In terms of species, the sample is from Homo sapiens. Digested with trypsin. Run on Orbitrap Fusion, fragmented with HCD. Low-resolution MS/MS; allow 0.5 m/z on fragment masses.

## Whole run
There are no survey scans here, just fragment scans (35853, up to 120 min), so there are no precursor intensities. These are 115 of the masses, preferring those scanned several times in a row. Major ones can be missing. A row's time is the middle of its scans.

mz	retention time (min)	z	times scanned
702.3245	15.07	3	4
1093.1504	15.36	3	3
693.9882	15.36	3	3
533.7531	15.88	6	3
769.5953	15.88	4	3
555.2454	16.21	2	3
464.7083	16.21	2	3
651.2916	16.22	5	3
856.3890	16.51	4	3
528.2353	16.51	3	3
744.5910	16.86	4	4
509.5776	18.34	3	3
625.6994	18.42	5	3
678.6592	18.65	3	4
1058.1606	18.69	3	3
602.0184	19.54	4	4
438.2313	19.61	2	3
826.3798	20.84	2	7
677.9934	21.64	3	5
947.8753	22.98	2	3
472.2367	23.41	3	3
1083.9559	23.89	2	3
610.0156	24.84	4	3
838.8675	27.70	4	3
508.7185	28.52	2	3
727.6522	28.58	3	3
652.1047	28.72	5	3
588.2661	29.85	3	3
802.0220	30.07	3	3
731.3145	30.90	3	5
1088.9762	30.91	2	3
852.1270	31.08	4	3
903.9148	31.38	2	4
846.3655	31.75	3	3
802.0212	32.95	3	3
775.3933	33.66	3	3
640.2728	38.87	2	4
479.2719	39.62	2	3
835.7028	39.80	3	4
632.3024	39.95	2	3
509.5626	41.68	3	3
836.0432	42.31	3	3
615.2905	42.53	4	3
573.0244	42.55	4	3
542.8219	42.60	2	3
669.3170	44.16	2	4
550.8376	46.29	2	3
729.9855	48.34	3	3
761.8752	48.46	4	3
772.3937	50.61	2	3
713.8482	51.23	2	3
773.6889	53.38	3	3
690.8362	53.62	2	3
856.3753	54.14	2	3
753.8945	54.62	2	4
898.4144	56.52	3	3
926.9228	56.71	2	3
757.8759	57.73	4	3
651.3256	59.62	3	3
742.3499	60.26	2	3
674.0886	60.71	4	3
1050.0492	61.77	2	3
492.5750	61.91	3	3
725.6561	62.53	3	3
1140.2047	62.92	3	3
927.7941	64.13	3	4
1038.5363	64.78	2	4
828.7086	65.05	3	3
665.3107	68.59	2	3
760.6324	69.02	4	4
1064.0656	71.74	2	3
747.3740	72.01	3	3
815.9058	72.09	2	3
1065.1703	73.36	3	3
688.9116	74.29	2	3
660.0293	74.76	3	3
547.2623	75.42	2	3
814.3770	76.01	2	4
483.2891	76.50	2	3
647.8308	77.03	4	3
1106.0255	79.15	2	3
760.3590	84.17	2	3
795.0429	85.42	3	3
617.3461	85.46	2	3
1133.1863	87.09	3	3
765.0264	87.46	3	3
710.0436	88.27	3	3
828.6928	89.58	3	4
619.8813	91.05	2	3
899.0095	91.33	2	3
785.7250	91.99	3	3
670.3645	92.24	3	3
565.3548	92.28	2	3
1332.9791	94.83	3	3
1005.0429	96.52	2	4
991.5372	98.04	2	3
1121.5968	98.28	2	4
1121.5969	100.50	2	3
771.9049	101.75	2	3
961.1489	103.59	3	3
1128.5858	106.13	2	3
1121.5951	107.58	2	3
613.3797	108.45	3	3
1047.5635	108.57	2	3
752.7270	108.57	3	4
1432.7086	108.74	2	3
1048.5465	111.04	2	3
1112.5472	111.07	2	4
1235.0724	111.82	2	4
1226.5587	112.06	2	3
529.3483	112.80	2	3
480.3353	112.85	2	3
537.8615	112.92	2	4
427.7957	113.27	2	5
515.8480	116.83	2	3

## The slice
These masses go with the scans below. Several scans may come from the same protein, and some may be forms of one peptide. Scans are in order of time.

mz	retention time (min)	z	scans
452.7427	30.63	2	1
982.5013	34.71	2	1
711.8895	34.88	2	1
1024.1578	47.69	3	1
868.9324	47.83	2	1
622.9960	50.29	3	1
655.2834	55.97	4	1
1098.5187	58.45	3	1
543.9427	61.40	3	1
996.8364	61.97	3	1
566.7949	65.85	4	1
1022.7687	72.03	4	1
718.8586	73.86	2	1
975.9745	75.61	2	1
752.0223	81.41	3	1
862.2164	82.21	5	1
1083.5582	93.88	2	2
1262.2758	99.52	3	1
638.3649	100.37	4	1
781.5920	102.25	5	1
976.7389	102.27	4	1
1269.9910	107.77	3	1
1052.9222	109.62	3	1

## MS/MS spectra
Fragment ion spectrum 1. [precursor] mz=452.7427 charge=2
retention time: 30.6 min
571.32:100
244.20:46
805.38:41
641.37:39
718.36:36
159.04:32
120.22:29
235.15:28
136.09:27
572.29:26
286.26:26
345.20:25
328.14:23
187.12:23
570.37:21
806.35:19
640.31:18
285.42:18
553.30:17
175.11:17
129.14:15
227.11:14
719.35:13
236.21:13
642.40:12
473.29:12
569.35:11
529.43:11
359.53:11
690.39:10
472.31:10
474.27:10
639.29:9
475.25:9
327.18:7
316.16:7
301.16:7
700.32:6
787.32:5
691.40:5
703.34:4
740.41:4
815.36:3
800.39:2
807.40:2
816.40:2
Fragment assignments: y5 571.32, y2 244.20, y7 805.38, y6 718.36, a2 159.04, immonium F 120.22, y5 13C 572.29, y5^2 286.26, y3 345.20, y3-17 328.14, b2 187.12, y7 13C 806.35, y5-18 553.30, y1-18 129.14, y2-17 227.11, y6 13C 719.35, y4 474.27, y3-18 327.18, b3-18 316.16, y6-18 700.32, y7-18 787.32, b7-18 740.41
Match: VSFPETPK (prob. 99%)
Source protein: Homeobox protein Hox-C10 (HOXC10, Q9NYD6)

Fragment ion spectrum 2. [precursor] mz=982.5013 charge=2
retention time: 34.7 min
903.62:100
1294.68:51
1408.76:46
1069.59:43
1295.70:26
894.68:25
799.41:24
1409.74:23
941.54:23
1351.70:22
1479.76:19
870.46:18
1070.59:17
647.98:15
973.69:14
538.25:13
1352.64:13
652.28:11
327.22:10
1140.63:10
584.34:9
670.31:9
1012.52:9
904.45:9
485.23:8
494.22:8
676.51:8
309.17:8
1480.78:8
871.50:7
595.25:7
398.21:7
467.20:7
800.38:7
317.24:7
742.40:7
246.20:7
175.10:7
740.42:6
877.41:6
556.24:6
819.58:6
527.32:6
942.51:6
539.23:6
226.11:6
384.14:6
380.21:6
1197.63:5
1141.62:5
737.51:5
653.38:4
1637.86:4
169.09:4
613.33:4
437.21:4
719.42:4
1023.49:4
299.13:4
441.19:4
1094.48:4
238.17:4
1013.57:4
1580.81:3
Fragment assignments: y23^2 903.62, y16 1294.68, y18 1408.76, y13 1069.59, y16 13C 1295.70, y23-18^2 894.68, y9 799.41, y18 13C 1409.74, y11 941.54, y17 1351.70, y19 1479.76, y10 870.46, y13 13C 1070.59, y16^2 647.98, parent-18^2 973.69, b7-18 538.25, y17 13C 1352.64, b9-18 652.28, b4 327.22, y14 1140.63, y6 584.34, b9 670.31, y12 1012.52, b6 485.23, y17^2 676.51, b4-18 309.17, y19 13C 1480.78, y10 13C 871.50, b8-18 595.25, b6-18 467.20, y9 13C 800.38, y3 317.24, y8 742.40, y2 246.20, y1 175.10, y19^2 740.42, b12-18 877.41, b7 556.24, y21^2 819.58, y5 527.32, y11 13C 942.51, b5 384.14, y15 1197.63, y14 13C 1141.62, b9-18 13C 653.38, y21 1637.86, b8 613.33, b14 1023.49, b15 1094.48, b3-18 238.17, y12 13C 1013.57, y20 1580.81
Match: ASPAGTAGGPGAGAAAGGTGPLAAR (prob. 99%)
Source protein: Transcription initiation factor TFIID subunit 10 (TAF10, Q12962)

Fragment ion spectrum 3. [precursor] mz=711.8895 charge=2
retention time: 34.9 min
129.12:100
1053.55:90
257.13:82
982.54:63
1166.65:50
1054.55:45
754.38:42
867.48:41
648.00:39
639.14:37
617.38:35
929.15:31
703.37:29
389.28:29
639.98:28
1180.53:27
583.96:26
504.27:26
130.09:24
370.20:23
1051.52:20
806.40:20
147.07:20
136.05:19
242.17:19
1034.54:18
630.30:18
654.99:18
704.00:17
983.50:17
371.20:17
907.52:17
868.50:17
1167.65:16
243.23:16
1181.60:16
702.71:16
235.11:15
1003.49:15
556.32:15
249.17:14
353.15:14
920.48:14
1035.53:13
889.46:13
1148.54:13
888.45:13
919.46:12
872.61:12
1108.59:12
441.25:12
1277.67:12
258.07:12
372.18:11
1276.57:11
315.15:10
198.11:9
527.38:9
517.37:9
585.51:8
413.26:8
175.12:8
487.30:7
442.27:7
Fragment assignments: y1-18 129.12, y8 1053.55, b2 257.13, y9 1166.65, y8 13C 1054.55, y10^2 648.00, b10^2 or y10-18^2 639.14, y3 389.28, y9^2 583.96, b3 370.20, y1 147.07, y2-18 242.17, b8 1034.54, y9 13C 1167.65, b3-17 353.15, b7-17 889.46, b7-18 888.45, y10-17 1277.67, b10 1276.57, y8^2 527.38, y4 517.37
Match: QKLEM[Oxidation]M[Oxidation]IKELK (prob. 99%)
Source protein: Ski-like protein (SKIL, P12757)

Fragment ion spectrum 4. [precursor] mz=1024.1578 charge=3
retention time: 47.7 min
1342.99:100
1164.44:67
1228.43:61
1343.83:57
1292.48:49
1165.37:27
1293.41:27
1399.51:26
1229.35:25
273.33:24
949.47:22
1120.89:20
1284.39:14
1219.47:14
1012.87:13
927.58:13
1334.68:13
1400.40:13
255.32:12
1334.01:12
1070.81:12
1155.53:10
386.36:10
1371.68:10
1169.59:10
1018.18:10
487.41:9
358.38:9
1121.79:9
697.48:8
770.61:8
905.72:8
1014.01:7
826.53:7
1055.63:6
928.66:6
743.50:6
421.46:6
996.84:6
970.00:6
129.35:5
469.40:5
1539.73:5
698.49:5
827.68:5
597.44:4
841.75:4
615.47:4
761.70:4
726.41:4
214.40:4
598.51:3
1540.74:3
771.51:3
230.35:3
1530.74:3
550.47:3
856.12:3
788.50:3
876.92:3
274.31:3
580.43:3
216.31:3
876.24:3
Fragment assignments: y23^2 1342.99, y20^2 1164.44, y21^2 1228.43, y22^2 1292.48, b3 273.33, y16^2 949.47, y19^2 1120.89, y7 927.58, b3-18 255.32, y18^2 1070.81, b11-18 or y20-18^2 1155.53, b4 386.36, y11 1371.68, y9 1169.59, b5 487.41, a4 358.38, y5 697.48, y13^2 770.61, y6 826.53, y8 1055.63, y7 13C 928.66, b7 743.50, y3 421.46, b5-18 469.40, y13 1539.73, y5 13C 698.49, b6-18 597.44, b6 615.47, y13-18^2 761.70, b7-17 726.41, y13 13C 1540.74, y4 550.47
Match: GSQITQQSTNQSRN[Deamidated]PATTNQTEFERVF (prob. 65%); or GSQITQQSTN[Deamidated]QSRNPATTNQTEFERVF (prob. 20%); or anything else (prob. 15%)
Source protein: Cyclin-dependent kinase 9 (CDK9, P50750)

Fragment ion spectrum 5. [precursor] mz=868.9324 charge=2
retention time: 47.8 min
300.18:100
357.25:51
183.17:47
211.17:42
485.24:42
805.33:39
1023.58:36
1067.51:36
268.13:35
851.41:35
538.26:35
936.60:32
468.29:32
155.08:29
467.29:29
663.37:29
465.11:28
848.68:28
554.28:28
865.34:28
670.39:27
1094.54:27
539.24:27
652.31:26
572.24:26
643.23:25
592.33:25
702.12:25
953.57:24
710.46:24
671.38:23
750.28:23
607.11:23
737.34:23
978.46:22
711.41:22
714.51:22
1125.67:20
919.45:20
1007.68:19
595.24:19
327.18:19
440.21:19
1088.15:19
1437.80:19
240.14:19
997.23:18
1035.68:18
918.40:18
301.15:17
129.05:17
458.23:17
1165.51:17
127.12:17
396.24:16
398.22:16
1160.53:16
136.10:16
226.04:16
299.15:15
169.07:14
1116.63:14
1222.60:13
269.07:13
Compared with scan 2, the neutral mass is about 227.14 Da lighter. Recurring here: scan 2's b4, b6, b9, b14 and b15. Shifted by that mass: that scan's y5 to 300.18 (y3 here), y6 to 357.25 (y4 here), y9 to 572.24 (y7 here), y10 to 643.23 (y8 here), y11 to 714.51 (y9 here).
Fragment assignments: y3 300.18, y4 357.25, b6 485.24, b14 1023.58, y14 1067.51, b7-18 538.26, b6-18 467.29, y7-18 554.28, b9 670.39, b15 1094.54, b9-18 652.31, y7 572.24, y8 643.23, y9 714.51, b8-18 595.24, b4 327.18, y5-18 440.21, b20 1437.80, y5 458.23, b16 1165.51, a4 299.15, b17 1222.60
Match: ASPAGTAGGPGAGAAAGGTGPLA (prob. 90%)
Source protein: Transcription initiation factor TFIID subunit 10 (TAF10, Q12962)

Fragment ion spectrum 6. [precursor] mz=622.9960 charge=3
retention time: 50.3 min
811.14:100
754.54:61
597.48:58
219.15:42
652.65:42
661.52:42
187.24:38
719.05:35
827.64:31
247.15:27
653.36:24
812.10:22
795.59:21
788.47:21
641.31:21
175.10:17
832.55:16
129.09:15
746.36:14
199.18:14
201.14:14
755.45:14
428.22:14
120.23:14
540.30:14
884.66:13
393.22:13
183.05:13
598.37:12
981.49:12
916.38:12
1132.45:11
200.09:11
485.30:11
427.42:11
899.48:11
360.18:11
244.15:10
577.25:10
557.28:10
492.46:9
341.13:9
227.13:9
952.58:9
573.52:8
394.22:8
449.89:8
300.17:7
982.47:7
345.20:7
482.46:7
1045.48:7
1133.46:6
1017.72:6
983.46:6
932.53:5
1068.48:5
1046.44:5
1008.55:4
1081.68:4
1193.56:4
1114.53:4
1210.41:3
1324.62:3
Fragment assignments: y14^2 811.14, y13^2 754.54, y10^2 597.48, a2 219.15, y11^2 661.52, y12^2 719.05, b2 247.15, y1 175.10, y3 428.22, immonium F 120.23, y15^2 or b8 884.66, b3 360.18, y4 557.28, y8^2 492.46, y10 1193.56
Match: VFLADQPIEAPEEPRR (prob. 99%)
Source protein: Utrophin (UTRN, P46939)

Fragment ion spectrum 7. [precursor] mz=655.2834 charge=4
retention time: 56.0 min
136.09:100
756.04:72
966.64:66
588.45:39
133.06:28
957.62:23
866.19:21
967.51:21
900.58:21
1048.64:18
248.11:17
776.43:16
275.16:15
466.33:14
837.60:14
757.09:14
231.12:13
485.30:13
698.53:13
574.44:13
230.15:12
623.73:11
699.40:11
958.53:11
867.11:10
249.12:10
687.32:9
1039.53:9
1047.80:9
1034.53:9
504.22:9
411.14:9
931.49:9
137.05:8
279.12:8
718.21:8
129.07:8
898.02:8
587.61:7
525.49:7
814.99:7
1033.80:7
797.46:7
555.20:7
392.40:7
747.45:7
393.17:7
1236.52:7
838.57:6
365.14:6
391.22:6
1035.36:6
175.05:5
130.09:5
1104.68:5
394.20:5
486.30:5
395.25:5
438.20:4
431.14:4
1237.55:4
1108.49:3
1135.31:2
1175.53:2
Fragment assignments: immonium Y 136.09, b12^2 756.04, b16^2 966.64, b9^2 588.45, y1 133.06, b16-18^2 957.62, b14^2 866.19, b15-18^2 900.58, y2 248.11, b2 275.16, b7^2 or b11^3 466.33, b13^2 837.60, y2-17 231.12, b11^2 698.53, y2-18 230.15, y5 687.32, b17^2 1047.80, y3 411.14, b7 931.49, b18^2 1104.68, y9 1108.49, b9 1175.53
Match: HHSHREFPFYGDYGSNYLYDN (prob. 99%)
Source protein: Histatin-1 (HTN1, P15515)

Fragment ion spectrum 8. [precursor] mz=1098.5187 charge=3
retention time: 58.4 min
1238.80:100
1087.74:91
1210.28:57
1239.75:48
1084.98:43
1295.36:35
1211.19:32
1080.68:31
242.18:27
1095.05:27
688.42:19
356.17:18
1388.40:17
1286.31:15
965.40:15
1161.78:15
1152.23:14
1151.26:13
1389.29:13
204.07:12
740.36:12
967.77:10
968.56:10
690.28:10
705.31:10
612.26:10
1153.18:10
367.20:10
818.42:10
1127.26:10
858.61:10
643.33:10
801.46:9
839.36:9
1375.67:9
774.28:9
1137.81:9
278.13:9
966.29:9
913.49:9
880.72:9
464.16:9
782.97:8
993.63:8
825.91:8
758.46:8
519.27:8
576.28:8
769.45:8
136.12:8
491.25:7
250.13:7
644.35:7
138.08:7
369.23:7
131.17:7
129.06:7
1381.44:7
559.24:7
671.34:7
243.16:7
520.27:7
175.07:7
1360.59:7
Fragment assignments: y27^2 1238.80, y26^2 1210.28, y28^2 1295.36, b2 242.18, y13^2 or y22^3 688.42, b3 356.17, y30^2 1388.40, y28-18^2 1286.31, y25^2 1161.78, y2 204.07, y7 740.36, y20^2 967.77, b6 705.31, y6 612.26, y3 367.20, b7 818.42, b18^2 839.36, y13 1375.67, b4 519.27, b5 576.28, immonium Y 136.12, a4 491.25, y1-18 129.06, b5-17 559.24
Match: LQNYGELGPGTTGASSSGAGLHWGGPTQSSAYGK (prob. 90%)
Source protein: Cyclin-dependent kinase 12 (CDK12, Q9NYV4)

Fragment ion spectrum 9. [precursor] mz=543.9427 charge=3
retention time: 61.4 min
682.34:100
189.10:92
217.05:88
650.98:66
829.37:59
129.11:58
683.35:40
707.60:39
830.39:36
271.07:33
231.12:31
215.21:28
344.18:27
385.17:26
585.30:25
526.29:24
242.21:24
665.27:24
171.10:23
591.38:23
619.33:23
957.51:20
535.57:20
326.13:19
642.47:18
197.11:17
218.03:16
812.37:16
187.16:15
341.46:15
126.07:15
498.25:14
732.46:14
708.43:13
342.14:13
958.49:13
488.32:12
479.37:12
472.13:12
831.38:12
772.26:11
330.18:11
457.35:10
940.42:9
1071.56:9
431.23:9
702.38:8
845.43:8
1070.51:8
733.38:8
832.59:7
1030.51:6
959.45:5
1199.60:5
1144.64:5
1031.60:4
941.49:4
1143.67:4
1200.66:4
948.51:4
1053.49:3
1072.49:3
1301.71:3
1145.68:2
Fragment assignments: y6 682.34, a2 189.10, b2 217.05, y11^2 650.98, y7 829.37, y6 13C 683.35, y12^2 707.60, y7 13C 830.39, y2 271.07, y3 385.17, y5 585.30, y6-17 665.27, y10-18^2 591.38, y8 957.51, y7-17 812.37, y4 498.25, y8 13C 958.49, y8^2 479.37, y12^3 472.13, y13^2 772.26, b3 330.18, y8-17 940.42, b4 431.23, y9 1070.51, y10 1199.60, y8-17 13C 941.49, y10 13C 1200.66, b8 948.51, y9-17 1053.49
Match: SEITELKFPSINHD (prob. 99%)
Source protein: CTP synthase 1 (CTPS1, P17812)

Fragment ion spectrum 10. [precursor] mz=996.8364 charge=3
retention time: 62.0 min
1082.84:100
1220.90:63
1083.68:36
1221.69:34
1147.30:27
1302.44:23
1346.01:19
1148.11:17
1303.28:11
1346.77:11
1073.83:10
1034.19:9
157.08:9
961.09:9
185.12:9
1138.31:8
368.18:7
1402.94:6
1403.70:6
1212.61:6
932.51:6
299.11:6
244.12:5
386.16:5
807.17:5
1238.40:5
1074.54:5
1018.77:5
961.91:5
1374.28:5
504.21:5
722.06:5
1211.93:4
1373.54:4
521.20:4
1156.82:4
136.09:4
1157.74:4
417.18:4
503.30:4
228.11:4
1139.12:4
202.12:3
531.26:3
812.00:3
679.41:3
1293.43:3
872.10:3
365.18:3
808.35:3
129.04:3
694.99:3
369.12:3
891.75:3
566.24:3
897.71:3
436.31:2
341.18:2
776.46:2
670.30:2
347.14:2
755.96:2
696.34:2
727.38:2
Fragment assignments: y19^2 1082.84, y21^2 1220.90, y20^2 1147.30, y22^2 1302.44, y23^2 1346.01, y19-18^2 or y19-17^2 1073.83, y18^2 1034.19, a2 157.08, b2 185.12, b4-18 368.18, y10 1212.61, b3 299.11, y2 244.12, b4 386.16, a5 521.20, immonium Y 136.09, b5-18 531.26, y1-18 129.04, b6 696.34
Match: ALNSYFEPPVEESALERRPETISEPK (prob. 90%)
Source protein: Tyrosyl-DNA phosphodiesterase 2 (TDP2, O95551)

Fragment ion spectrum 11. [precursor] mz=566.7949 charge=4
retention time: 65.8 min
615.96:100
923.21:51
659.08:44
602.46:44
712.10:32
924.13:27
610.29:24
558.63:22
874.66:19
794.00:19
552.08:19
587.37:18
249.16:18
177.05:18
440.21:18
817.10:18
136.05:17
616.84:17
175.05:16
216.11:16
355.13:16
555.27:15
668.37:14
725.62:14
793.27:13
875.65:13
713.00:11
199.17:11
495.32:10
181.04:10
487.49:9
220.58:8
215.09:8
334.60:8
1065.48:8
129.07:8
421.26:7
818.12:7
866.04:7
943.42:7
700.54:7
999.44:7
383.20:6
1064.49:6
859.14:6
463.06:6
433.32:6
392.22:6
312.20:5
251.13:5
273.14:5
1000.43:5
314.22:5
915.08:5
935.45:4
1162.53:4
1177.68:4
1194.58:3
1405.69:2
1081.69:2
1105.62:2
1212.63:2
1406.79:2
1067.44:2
Fragment assignments: y15^3 615.96, y15^2 923.21, y14^2 874.66, y3 440.21, y13^2 817.10, immonium Y 136.05, y1 175.05, b2 216.11, y4 555.27, y5 668.37, y3^2 220.58, y5^2 334.60, a4 392.22, y2 312.20, b3 273.14, y8-17 935.45, y10-18 1194.58, y10 1212.63
Match: SQGFPDTYRLFGNILDKHR (prob. 99%)
Source protein: DNA (cytosine-5)-methyltransferase 1 (DNMT1, P26358)

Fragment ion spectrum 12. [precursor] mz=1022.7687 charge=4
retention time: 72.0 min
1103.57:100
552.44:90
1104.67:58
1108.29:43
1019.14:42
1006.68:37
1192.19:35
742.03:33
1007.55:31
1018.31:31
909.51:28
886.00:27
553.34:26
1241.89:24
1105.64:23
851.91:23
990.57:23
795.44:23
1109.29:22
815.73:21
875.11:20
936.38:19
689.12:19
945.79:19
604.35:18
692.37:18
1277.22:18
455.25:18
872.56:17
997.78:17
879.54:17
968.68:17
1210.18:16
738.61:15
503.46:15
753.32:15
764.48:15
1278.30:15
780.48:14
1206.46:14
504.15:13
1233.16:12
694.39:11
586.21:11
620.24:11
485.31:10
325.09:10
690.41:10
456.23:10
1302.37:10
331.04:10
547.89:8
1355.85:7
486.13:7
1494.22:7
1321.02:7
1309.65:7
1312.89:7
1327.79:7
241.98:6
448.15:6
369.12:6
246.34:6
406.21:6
Fragment assignments: y11 1103.57, y11^2 552.44, y11 13C 1104.67, b19^2 1108.29, y10 1006.68, b21^2 1192.19, b13^2 742.03, parent-18^4 1018.31, y9 909.51, b22^2 1241.89, b23^3 851.91, y8-17 or b21^3 795.44, b14^2 815.73, b5 604.35, b12^2 692.37, b23^2 1277.22, y9^2 455.25, y19-18^2 or b24-18^3 879.54, b4-18 485.31, b24^2 1327.79
Match: RQAFTPSSTM[Oxidation]MEVFLQEKSPAVATSTAAPPPPSSPLPSK picked at isotope +1 (prob. 55%); or RQAFTPSSTMM[Oxidation]EVFLQEKSPAVATSTAAPPPPSSPLPSK picked at isotope +1 (prob. 35%)
Source protein: Ubiquitin-associated protein 2-like (UBAP2L, Q14157)

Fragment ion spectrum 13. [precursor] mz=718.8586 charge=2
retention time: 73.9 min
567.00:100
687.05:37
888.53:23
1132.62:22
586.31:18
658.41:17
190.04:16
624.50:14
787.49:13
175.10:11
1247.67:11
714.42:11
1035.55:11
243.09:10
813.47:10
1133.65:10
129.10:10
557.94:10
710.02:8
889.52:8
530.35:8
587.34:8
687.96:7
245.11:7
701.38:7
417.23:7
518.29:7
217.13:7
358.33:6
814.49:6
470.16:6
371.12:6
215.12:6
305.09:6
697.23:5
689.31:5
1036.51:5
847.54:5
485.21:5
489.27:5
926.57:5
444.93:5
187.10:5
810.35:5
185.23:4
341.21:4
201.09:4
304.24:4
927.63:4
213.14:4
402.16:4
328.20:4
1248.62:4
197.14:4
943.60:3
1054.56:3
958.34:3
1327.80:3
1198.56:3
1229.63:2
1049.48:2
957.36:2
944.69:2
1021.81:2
Fragment assignments: y9^2 567.00, y7 888.53, y9 1132.62, y5 658.41, b1 190.04, y10^2 624.50, y6 787.49, y1 175.10, y10 1247.67, y8 1035.55, y9-18^2 557.94, parent-18^2 710.02, y7 13C 889.52, y4 530.35, y3 417.23, y8^2 518.29, b2 305.09, y8 13C 1036.51, y7^2 444.93, y2 304.24, b3 402.16, y10 13C 1248.62, y10-18 1229.63
Match: [Acetyl]-M[Oxidation]DPFTEKLLER (prob. 99%)
Source protein: Anillin (ANLN, Q9NQW6)

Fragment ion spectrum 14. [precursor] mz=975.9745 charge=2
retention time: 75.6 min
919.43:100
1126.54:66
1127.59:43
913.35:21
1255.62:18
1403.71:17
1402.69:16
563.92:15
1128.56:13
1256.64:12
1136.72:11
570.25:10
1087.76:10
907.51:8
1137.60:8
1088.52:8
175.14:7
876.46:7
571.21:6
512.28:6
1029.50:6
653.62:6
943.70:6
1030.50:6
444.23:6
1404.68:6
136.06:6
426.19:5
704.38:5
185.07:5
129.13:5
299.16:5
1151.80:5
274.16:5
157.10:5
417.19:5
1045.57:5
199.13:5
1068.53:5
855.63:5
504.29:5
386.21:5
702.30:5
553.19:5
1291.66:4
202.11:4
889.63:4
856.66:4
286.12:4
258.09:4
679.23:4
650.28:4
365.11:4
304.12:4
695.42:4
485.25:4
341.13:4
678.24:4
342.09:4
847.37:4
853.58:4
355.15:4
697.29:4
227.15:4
Compared with scan 10, the neutral mass is about 1037.55 Da lighter. The peaks in common include that scan's b2, b3 and b4. Shifted by that mass, divided by the ion's charge: scan 10's y10 to 175.14 (y1 here), y19^2 to 563.92 (y10^2 here).
Fragment assignments: y10 1126.54, y10 13C 1127.59, y11 1255.62, y12 13C 1403.71, y12 1402.69, y10^2 563.92, y11 13C 1256.64, y1 175.14, y9 1029.50, immonium Y 136.06, y6 704.38, b2 185.07, b3 299.16, y3 417.19, b4 386.21, y2-18 286.12, b6-17 679.23, y2 304.12, b6-18 678.24
Match: ALNSYFEPPVEESALER (prob. 99%)
Source protein: Tyrosyl-DNA phosphodiesterase 2 (TDP2, O95551)

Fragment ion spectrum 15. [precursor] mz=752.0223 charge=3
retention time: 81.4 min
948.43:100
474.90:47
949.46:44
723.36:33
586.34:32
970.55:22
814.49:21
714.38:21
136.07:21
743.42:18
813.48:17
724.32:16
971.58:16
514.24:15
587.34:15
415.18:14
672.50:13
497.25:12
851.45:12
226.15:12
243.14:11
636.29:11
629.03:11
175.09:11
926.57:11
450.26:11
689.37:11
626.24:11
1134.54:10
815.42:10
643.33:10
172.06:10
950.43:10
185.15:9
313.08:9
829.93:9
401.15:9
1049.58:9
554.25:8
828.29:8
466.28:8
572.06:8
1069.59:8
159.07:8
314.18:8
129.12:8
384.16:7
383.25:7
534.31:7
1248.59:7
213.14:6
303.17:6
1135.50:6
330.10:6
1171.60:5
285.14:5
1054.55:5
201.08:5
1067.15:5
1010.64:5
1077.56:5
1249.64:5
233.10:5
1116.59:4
Fragment assignments: y7 948.43, y7^2 474.90, y7 13C 949.46, y5 723.36, immonium Y 136.07, y5 13C 724.32, b6 514.24, b6-17 497.25, y6 851.45, b3 243.14, y4 636.29, y1 175.09, y3 450.26, b7-17 626.24, y9 1134.54, b7 643.33, b2 172.06, b4-17 313.08, b5 401.15, immonium W 159.07, b5-17 384.16, b5-18 383.25, y10 1248.59, y2 303.17, y9 13C 1135.50, b4 330.10, y2-18 285.14, b5^2 201.08, y8 1077.56, y10 13C 1249.64, y9-18 1116.59
Match: NGASALEISYNGEPQSWFQR (prob. 99%)
Source protein: DNA (cytosine-5)-methyltransferase 1 (DNMT1, P26358)

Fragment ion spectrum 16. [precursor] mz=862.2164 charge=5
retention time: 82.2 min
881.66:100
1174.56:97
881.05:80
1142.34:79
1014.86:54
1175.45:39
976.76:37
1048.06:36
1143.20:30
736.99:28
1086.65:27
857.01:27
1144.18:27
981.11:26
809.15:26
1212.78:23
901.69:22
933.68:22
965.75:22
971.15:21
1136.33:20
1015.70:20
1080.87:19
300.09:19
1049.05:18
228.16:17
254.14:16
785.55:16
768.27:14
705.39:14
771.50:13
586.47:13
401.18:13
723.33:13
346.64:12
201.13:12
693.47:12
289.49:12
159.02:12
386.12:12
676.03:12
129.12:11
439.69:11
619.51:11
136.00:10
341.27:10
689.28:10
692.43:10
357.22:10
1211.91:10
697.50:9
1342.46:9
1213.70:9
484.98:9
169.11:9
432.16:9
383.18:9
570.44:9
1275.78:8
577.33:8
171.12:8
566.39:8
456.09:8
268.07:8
Fragment assignments: y30^3 1174.56, y29^3 1142.34, y25^3 1014.86, y24^3 976.76, y12^2 736.99, y16^2 965.75, y27^3 1080.87, b3-18 254.14, b8-18 768.27, y11^2 693.47, b2 159.02, b4 386.12, y7^2 439.69, immonium Y 136.00, y5 692.43, y22^2 1342.46, b6 570.44, y4 577.33
Match: ASLNPSDTPPSVVNEDFLHDLKETNISYSQEADDRVFR picked at isotope +1 (prob. 50%); or ASLNPSDTPPSVVNEDFLHDLKETN[Deamidated]ISYSQEADDRVFR (prob. 25%); or ASLNPSDTPPSVVNEDFLHDLKETNISYSQ[Deamidated]EADDRVFR (prob. 10%); or anything else (prob. 15%)
Source protein: Alkyldihydroxyacetonephosphate synthase, peroxisomal (AGPS, O00116)

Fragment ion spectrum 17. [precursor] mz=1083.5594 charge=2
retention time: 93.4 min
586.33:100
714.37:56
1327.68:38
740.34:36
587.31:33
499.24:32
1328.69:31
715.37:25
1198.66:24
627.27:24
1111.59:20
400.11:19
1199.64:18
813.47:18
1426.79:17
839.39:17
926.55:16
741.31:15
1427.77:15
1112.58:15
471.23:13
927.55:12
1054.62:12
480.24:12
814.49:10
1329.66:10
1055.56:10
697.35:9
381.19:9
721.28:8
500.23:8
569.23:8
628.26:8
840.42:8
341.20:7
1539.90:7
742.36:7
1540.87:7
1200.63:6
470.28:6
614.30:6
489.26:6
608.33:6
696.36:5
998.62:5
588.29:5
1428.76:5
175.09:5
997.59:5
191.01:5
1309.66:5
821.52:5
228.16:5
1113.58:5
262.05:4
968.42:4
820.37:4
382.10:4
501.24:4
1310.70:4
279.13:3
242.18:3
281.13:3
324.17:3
Fragment assignments: no ion series assigned
Match: unassigned

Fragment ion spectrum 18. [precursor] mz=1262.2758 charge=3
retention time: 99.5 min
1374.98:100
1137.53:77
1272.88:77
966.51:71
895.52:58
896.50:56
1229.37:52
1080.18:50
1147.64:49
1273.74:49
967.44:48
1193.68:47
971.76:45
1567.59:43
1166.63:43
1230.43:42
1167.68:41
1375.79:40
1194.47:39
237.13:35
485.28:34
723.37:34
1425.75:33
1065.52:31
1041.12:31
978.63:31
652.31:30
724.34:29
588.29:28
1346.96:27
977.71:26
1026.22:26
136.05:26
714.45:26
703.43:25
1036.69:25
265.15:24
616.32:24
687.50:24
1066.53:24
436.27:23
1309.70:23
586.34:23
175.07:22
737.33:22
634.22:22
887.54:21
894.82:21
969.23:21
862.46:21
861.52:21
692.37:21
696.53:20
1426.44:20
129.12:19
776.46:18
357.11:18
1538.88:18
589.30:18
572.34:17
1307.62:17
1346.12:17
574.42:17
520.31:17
Fragment assignments: y26^2 1374.98, y21^2 1137.53, y24^2 1272.88, y20^2 1080.18, y18^2 971.76, y30^2 1567.59, a2 237.13, y27^2 1425.75, b6 652.31, y5 588.29, y25^2 1346.96, y29^3 1026.22, immonium Y 136.05, b2 265.15, y6 687.50, b4 436.27, b6-18 634.22, y8 887.54, b7-17 692.37, y1-18 129.12, y29^2 1538.88, b5-17 520.31
Match: TYGNTDGPETGFSAIDTDERN[Deamidated]SGPALTESLVQTLVK (prob. 80%); or anything else (prob. 20%)
Source protein: Cyclin-dependent kinase 12 (CDK12, Q9NYV4), if the peptide is right

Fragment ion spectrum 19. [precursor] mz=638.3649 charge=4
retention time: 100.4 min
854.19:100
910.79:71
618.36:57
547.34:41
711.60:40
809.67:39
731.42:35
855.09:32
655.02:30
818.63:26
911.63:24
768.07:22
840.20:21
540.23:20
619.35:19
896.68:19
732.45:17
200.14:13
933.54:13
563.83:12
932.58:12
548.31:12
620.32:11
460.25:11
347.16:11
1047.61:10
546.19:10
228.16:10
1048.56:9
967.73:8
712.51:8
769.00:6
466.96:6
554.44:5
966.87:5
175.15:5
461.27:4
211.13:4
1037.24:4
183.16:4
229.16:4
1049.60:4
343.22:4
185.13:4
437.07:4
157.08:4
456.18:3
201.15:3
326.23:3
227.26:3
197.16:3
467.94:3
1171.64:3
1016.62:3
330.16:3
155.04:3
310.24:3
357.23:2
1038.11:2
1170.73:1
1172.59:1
Fragment assignments: b15^2 854.19, b16^2 910.79, y6 618.36, y5 547.34, b12^2 711.60, b14-18^2 809.67, y7 731.42, b11^2 655.02, b14^2 818.63, b13^2 768.07, y6 13C 619.35, y7 13C 732.45, y5 13C 548.31, y4 460.25, y3 347.16, b9-18 1047.61, b14^3 546.19, y2-18 228.16, y1 175.15, y4 13C 461.27, b19-18^2 1037.24, b3 343.22, y1-18 157.08, b4 456.18, y10 1016.62, y3-17 330.16
Match: REGLPVEQRNEILTAILASLTAR (prob. 99%)
Source protein: Alpha-ketoglutarate-dependent dioxygenase FTO (FTO, Q9C0B1)

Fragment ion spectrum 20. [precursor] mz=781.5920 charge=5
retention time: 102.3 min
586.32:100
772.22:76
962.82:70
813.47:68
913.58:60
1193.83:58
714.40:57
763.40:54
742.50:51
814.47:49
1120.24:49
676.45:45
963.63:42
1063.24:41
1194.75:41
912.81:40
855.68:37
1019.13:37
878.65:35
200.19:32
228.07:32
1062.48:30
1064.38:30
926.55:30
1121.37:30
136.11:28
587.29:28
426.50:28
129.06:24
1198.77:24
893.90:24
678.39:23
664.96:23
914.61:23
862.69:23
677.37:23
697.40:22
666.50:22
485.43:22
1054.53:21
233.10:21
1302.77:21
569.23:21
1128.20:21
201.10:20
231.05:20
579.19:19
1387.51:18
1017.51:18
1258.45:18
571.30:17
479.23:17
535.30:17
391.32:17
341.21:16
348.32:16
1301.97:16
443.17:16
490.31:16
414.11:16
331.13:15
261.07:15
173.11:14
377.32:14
Fragment assignments: y24^3 or y15^2 962.82, y6 813.47, y19^2 1193.83, y11^2 742.50, y18^2 1120.24, y5 676.45, y13^2 855.68, y16^2 1019.13, a2 200.19, b2 228.07, y17^2 1062.48, immonium Y 136.11, y1-18 129.06, y5 13C 677.37, b4 485.43, y4 579.19, y23^2 1387.51, b9 1017.51, y20^2 1258.45, y21^2 1301.97
Match: VQQEGQTVM[Oxidation]LGNSEFDSLVDLISYYEKHPLYRK picked at isotope +1 (prob. 95%)
Source protein: 1-phosphatidylinositol 4,5-bisphosphate phosphodiesterase gamma-1 (PLCG1, P19174)

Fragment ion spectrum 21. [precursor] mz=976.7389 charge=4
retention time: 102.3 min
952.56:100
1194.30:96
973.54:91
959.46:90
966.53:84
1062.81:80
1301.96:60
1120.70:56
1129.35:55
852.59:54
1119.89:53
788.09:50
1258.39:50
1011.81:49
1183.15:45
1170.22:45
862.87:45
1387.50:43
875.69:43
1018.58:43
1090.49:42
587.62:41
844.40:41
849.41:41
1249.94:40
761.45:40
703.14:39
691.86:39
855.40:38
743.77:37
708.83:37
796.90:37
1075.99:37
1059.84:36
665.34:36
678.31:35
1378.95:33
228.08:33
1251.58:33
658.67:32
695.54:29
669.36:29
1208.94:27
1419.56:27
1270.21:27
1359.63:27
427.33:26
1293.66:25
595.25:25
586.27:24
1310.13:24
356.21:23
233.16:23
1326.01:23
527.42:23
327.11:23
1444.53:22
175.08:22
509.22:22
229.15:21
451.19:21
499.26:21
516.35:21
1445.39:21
Fragment assignments: y17^2 1062.81, y21^2 1301.96, y18^2 1119.89, y20^2 1258.39, y23^2 1387.50, y17^3 708.83, b2 228.08, b3 356.21, b9^2 509.22
Match: VQQEGQTVM[Oxidation]LGNSEFDSLVDLISYYEKHPLYRK picked at isotope +1 (prob. 80%); or anything else (prob. 20%)
Source protein: 1-phosphatidylinositol 4,5-bisphosphate phosphodiesterase gamma-1 (PLCG1, P19174), if the peptide is right

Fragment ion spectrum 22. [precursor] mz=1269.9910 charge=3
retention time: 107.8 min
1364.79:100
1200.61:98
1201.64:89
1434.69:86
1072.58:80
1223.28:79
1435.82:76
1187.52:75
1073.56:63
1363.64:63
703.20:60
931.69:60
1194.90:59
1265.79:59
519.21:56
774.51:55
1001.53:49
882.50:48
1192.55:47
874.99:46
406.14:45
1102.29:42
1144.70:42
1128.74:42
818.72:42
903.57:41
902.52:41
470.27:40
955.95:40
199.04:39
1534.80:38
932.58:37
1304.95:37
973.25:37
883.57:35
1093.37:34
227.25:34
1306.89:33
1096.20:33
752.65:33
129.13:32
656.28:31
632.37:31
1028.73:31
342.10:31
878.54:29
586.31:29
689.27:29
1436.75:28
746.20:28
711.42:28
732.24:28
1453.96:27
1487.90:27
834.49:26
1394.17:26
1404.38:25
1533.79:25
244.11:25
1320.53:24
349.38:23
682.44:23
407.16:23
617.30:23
Fragment assignments: y13 1200.61, y13 13C 1201.64, y15 1434.69, y11 1072.58, b22^2 1223.28, y15 13C 1435.82, b21^2 1187.52, y11 13C 1073.56, y14 1363.64, y7 703.20, y24^2 or y34^3 1194.90, y5 519.21, y8 774.51, y10 1001.53, b10 1192.55, b15^2 874.99, y4 406.14, y9 902.52, b4 470.27, a2 199.04, b23^2 1304.95, b2 227.25, y1-18 129.13, y6 632.37, b7 878.54, b27^2 1453.96, b26^2 1404.38, y16 1533.79, y2-18 244.11, y14^2 682.44, b5 617.30
Match: LLQDFFNGKELN[Deamidated]KSINPDEAVAYGAAVQAAILSGDK (prob. 40%); or LLQDFFN[Deamidated]GKELNKSINPDEAVAYGAAVQAAILSGDK (prob. 35%); or LLQDFFNGKELNKSIN[Deamidated]PDEAVAYGAAVQAAILSGDK (prob. 5%); or LLQDFFNGKELNKSINPDEAVAYGAAVQAAILSGDK picked at isotope +1 (prob. 5%)
Source protein: Heat shock cognate 71 kDa protein (HSPA8, P11142)

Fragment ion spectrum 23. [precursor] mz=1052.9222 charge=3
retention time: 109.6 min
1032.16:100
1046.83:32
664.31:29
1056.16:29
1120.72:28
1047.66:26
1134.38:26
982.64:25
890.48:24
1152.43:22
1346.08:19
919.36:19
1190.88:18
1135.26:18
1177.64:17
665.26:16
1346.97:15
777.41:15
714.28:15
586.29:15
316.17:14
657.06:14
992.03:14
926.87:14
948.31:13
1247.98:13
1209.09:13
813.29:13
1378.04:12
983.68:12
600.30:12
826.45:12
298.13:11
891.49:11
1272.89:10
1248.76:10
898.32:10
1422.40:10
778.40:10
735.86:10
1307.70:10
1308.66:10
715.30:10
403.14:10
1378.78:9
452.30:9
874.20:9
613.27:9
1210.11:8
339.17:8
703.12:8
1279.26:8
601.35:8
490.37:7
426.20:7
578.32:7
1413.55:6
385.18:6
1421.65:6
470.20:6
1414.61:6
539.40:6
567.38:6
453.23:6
Fragment assignments: y6 664.31, b19^2 1056.16, b21^2 1134.38, y8 890.48, y21^2 1152.43, b22^2 1190.88, b11-17 1177.64, y6 13C 665.26, y7 777.41, b3 316.17, y12^2 657.06, y25^2 1378.04, b3-18 298.13, y8 13C 891.49, y23^2 1272.89, b12 1307.70, b12 13C 1308.66, b4 403.14, b6 613.27, b13^2 703.12, b4-18 385.18, y26^2 1421.65, y5 567.38
Match: [Acetyl]-SSVSPIQIPSRLPLLLTHEGVLLPGSTM[Oxidation]R (prob. 99%)
Source protein: Lon protease homolog 2, peroxisomal (LONP2, Q86WA8)

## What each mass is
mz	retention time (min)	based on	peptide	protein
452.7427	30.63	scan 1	VSFPETPK	HOXC10
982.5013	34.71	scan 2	ASPAGTAGGPGAGAAAGGTGPLAAR	TAF10
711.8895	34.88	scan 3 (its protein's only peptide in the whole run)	QKLEM[Oxidation]M[Oxidation]IKELK	SKIL (rests on one peptide)
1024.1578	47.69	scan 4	GSQITQQSTNQSRN[Deamidated]PATTNQTEFERVF (site uncertain)	CDK9
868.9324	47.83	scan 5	ASPAGTAGGPGAGAAAGGTGPLA	TAF10
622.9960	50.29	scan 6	VFLADQPIEAPEEPRR	UTRN
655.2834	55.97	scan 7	HHSHREFPFYGDYGSNYLYDN	HTN1
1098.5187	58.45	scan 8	LQNYGELGPGTTGASSSGAGLHWGGPTQSSAYGK	CDK12
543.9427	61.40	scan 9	SEITELKFPSINHD	CTPS1
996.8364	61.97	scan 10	ALNSYFEPPVEESALERRPETISEPK	TDP2
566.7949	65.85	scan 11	SQGFPDTYRLFGNILDKHR	DNMT1
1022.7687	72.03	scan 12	RQAFTPSSTM[Oxidation]MEVFLQEKSPAVATSTAAPPPPSSPLPSK picked at isotope +1 (site uncertain)	UBAP2L
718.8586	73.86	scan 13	[Acetyl]-M[Oxidation]DPFTEKLLER	ANLN
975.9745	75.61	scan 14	ALNSYFEPPVEESALER	TDP2
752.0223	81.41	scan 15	NGASALEISYNGEPQSWFQR	DNMT1
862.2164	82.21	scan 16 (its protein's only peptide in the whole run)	ASLNPSDTPPSVVNEDFLHDLKETNISYSQEADDRVFR picked at isotope +1 (modification uncertain)	AGPS (rests on one peptide)
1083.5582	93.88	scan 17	unknown	-
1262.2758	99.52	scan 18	TYGNTDGPETGFSAIDTDERN[Deamidated]SGPALTESLVQTLVK (uncertain)	CDK12, if the peptide is right
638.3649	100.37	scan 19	REGLPVEQRNEILTAILASLTAR	FTO
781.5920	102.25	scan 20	VQQEGQTVM[Oxidation]LGNSEFDSLVDLISYYEKHPLYRK picked at isotope +1	PLCG1
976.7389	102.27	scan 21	VQQEGQTVM[Oxidation]LGNSEFDSLVDLISYYEKHPLYRK picked at isotope +1 (uncertain)	PLCG1, if the peptide is right
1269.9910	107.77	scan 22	LLQDFFNGKELN[Deamidated]KSINPDEAVAYGAAVQAAILSGDK (modification uncertain)	HSPA8
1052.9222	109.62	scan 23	[Acetyl]-SSVSPIQIPSRLPLLLTHEGVLLPGSTM[Oxidation]R	LONP2

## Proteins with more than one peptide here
- Scans 2 and 5: 2 peptides of Transcription initiation factor TFIID subunit 10 (TAF10, Q12962). These scans cover residues 43-67 of its 218 residues.
- Scans 10 and 14: 2 peptides of Tyrosyl-DNA phosphodiesterase 2 (TDP2, O95551). These scans cover residues 57-82 of its 362 residues.
- Scans 11 and 15: 2 peptides of DNA (cytosine-5)-methyltransferase 1 (DNMT1, P26358). These scans cover residues 1379-1398 and 1556-1574 of its 1616 residues.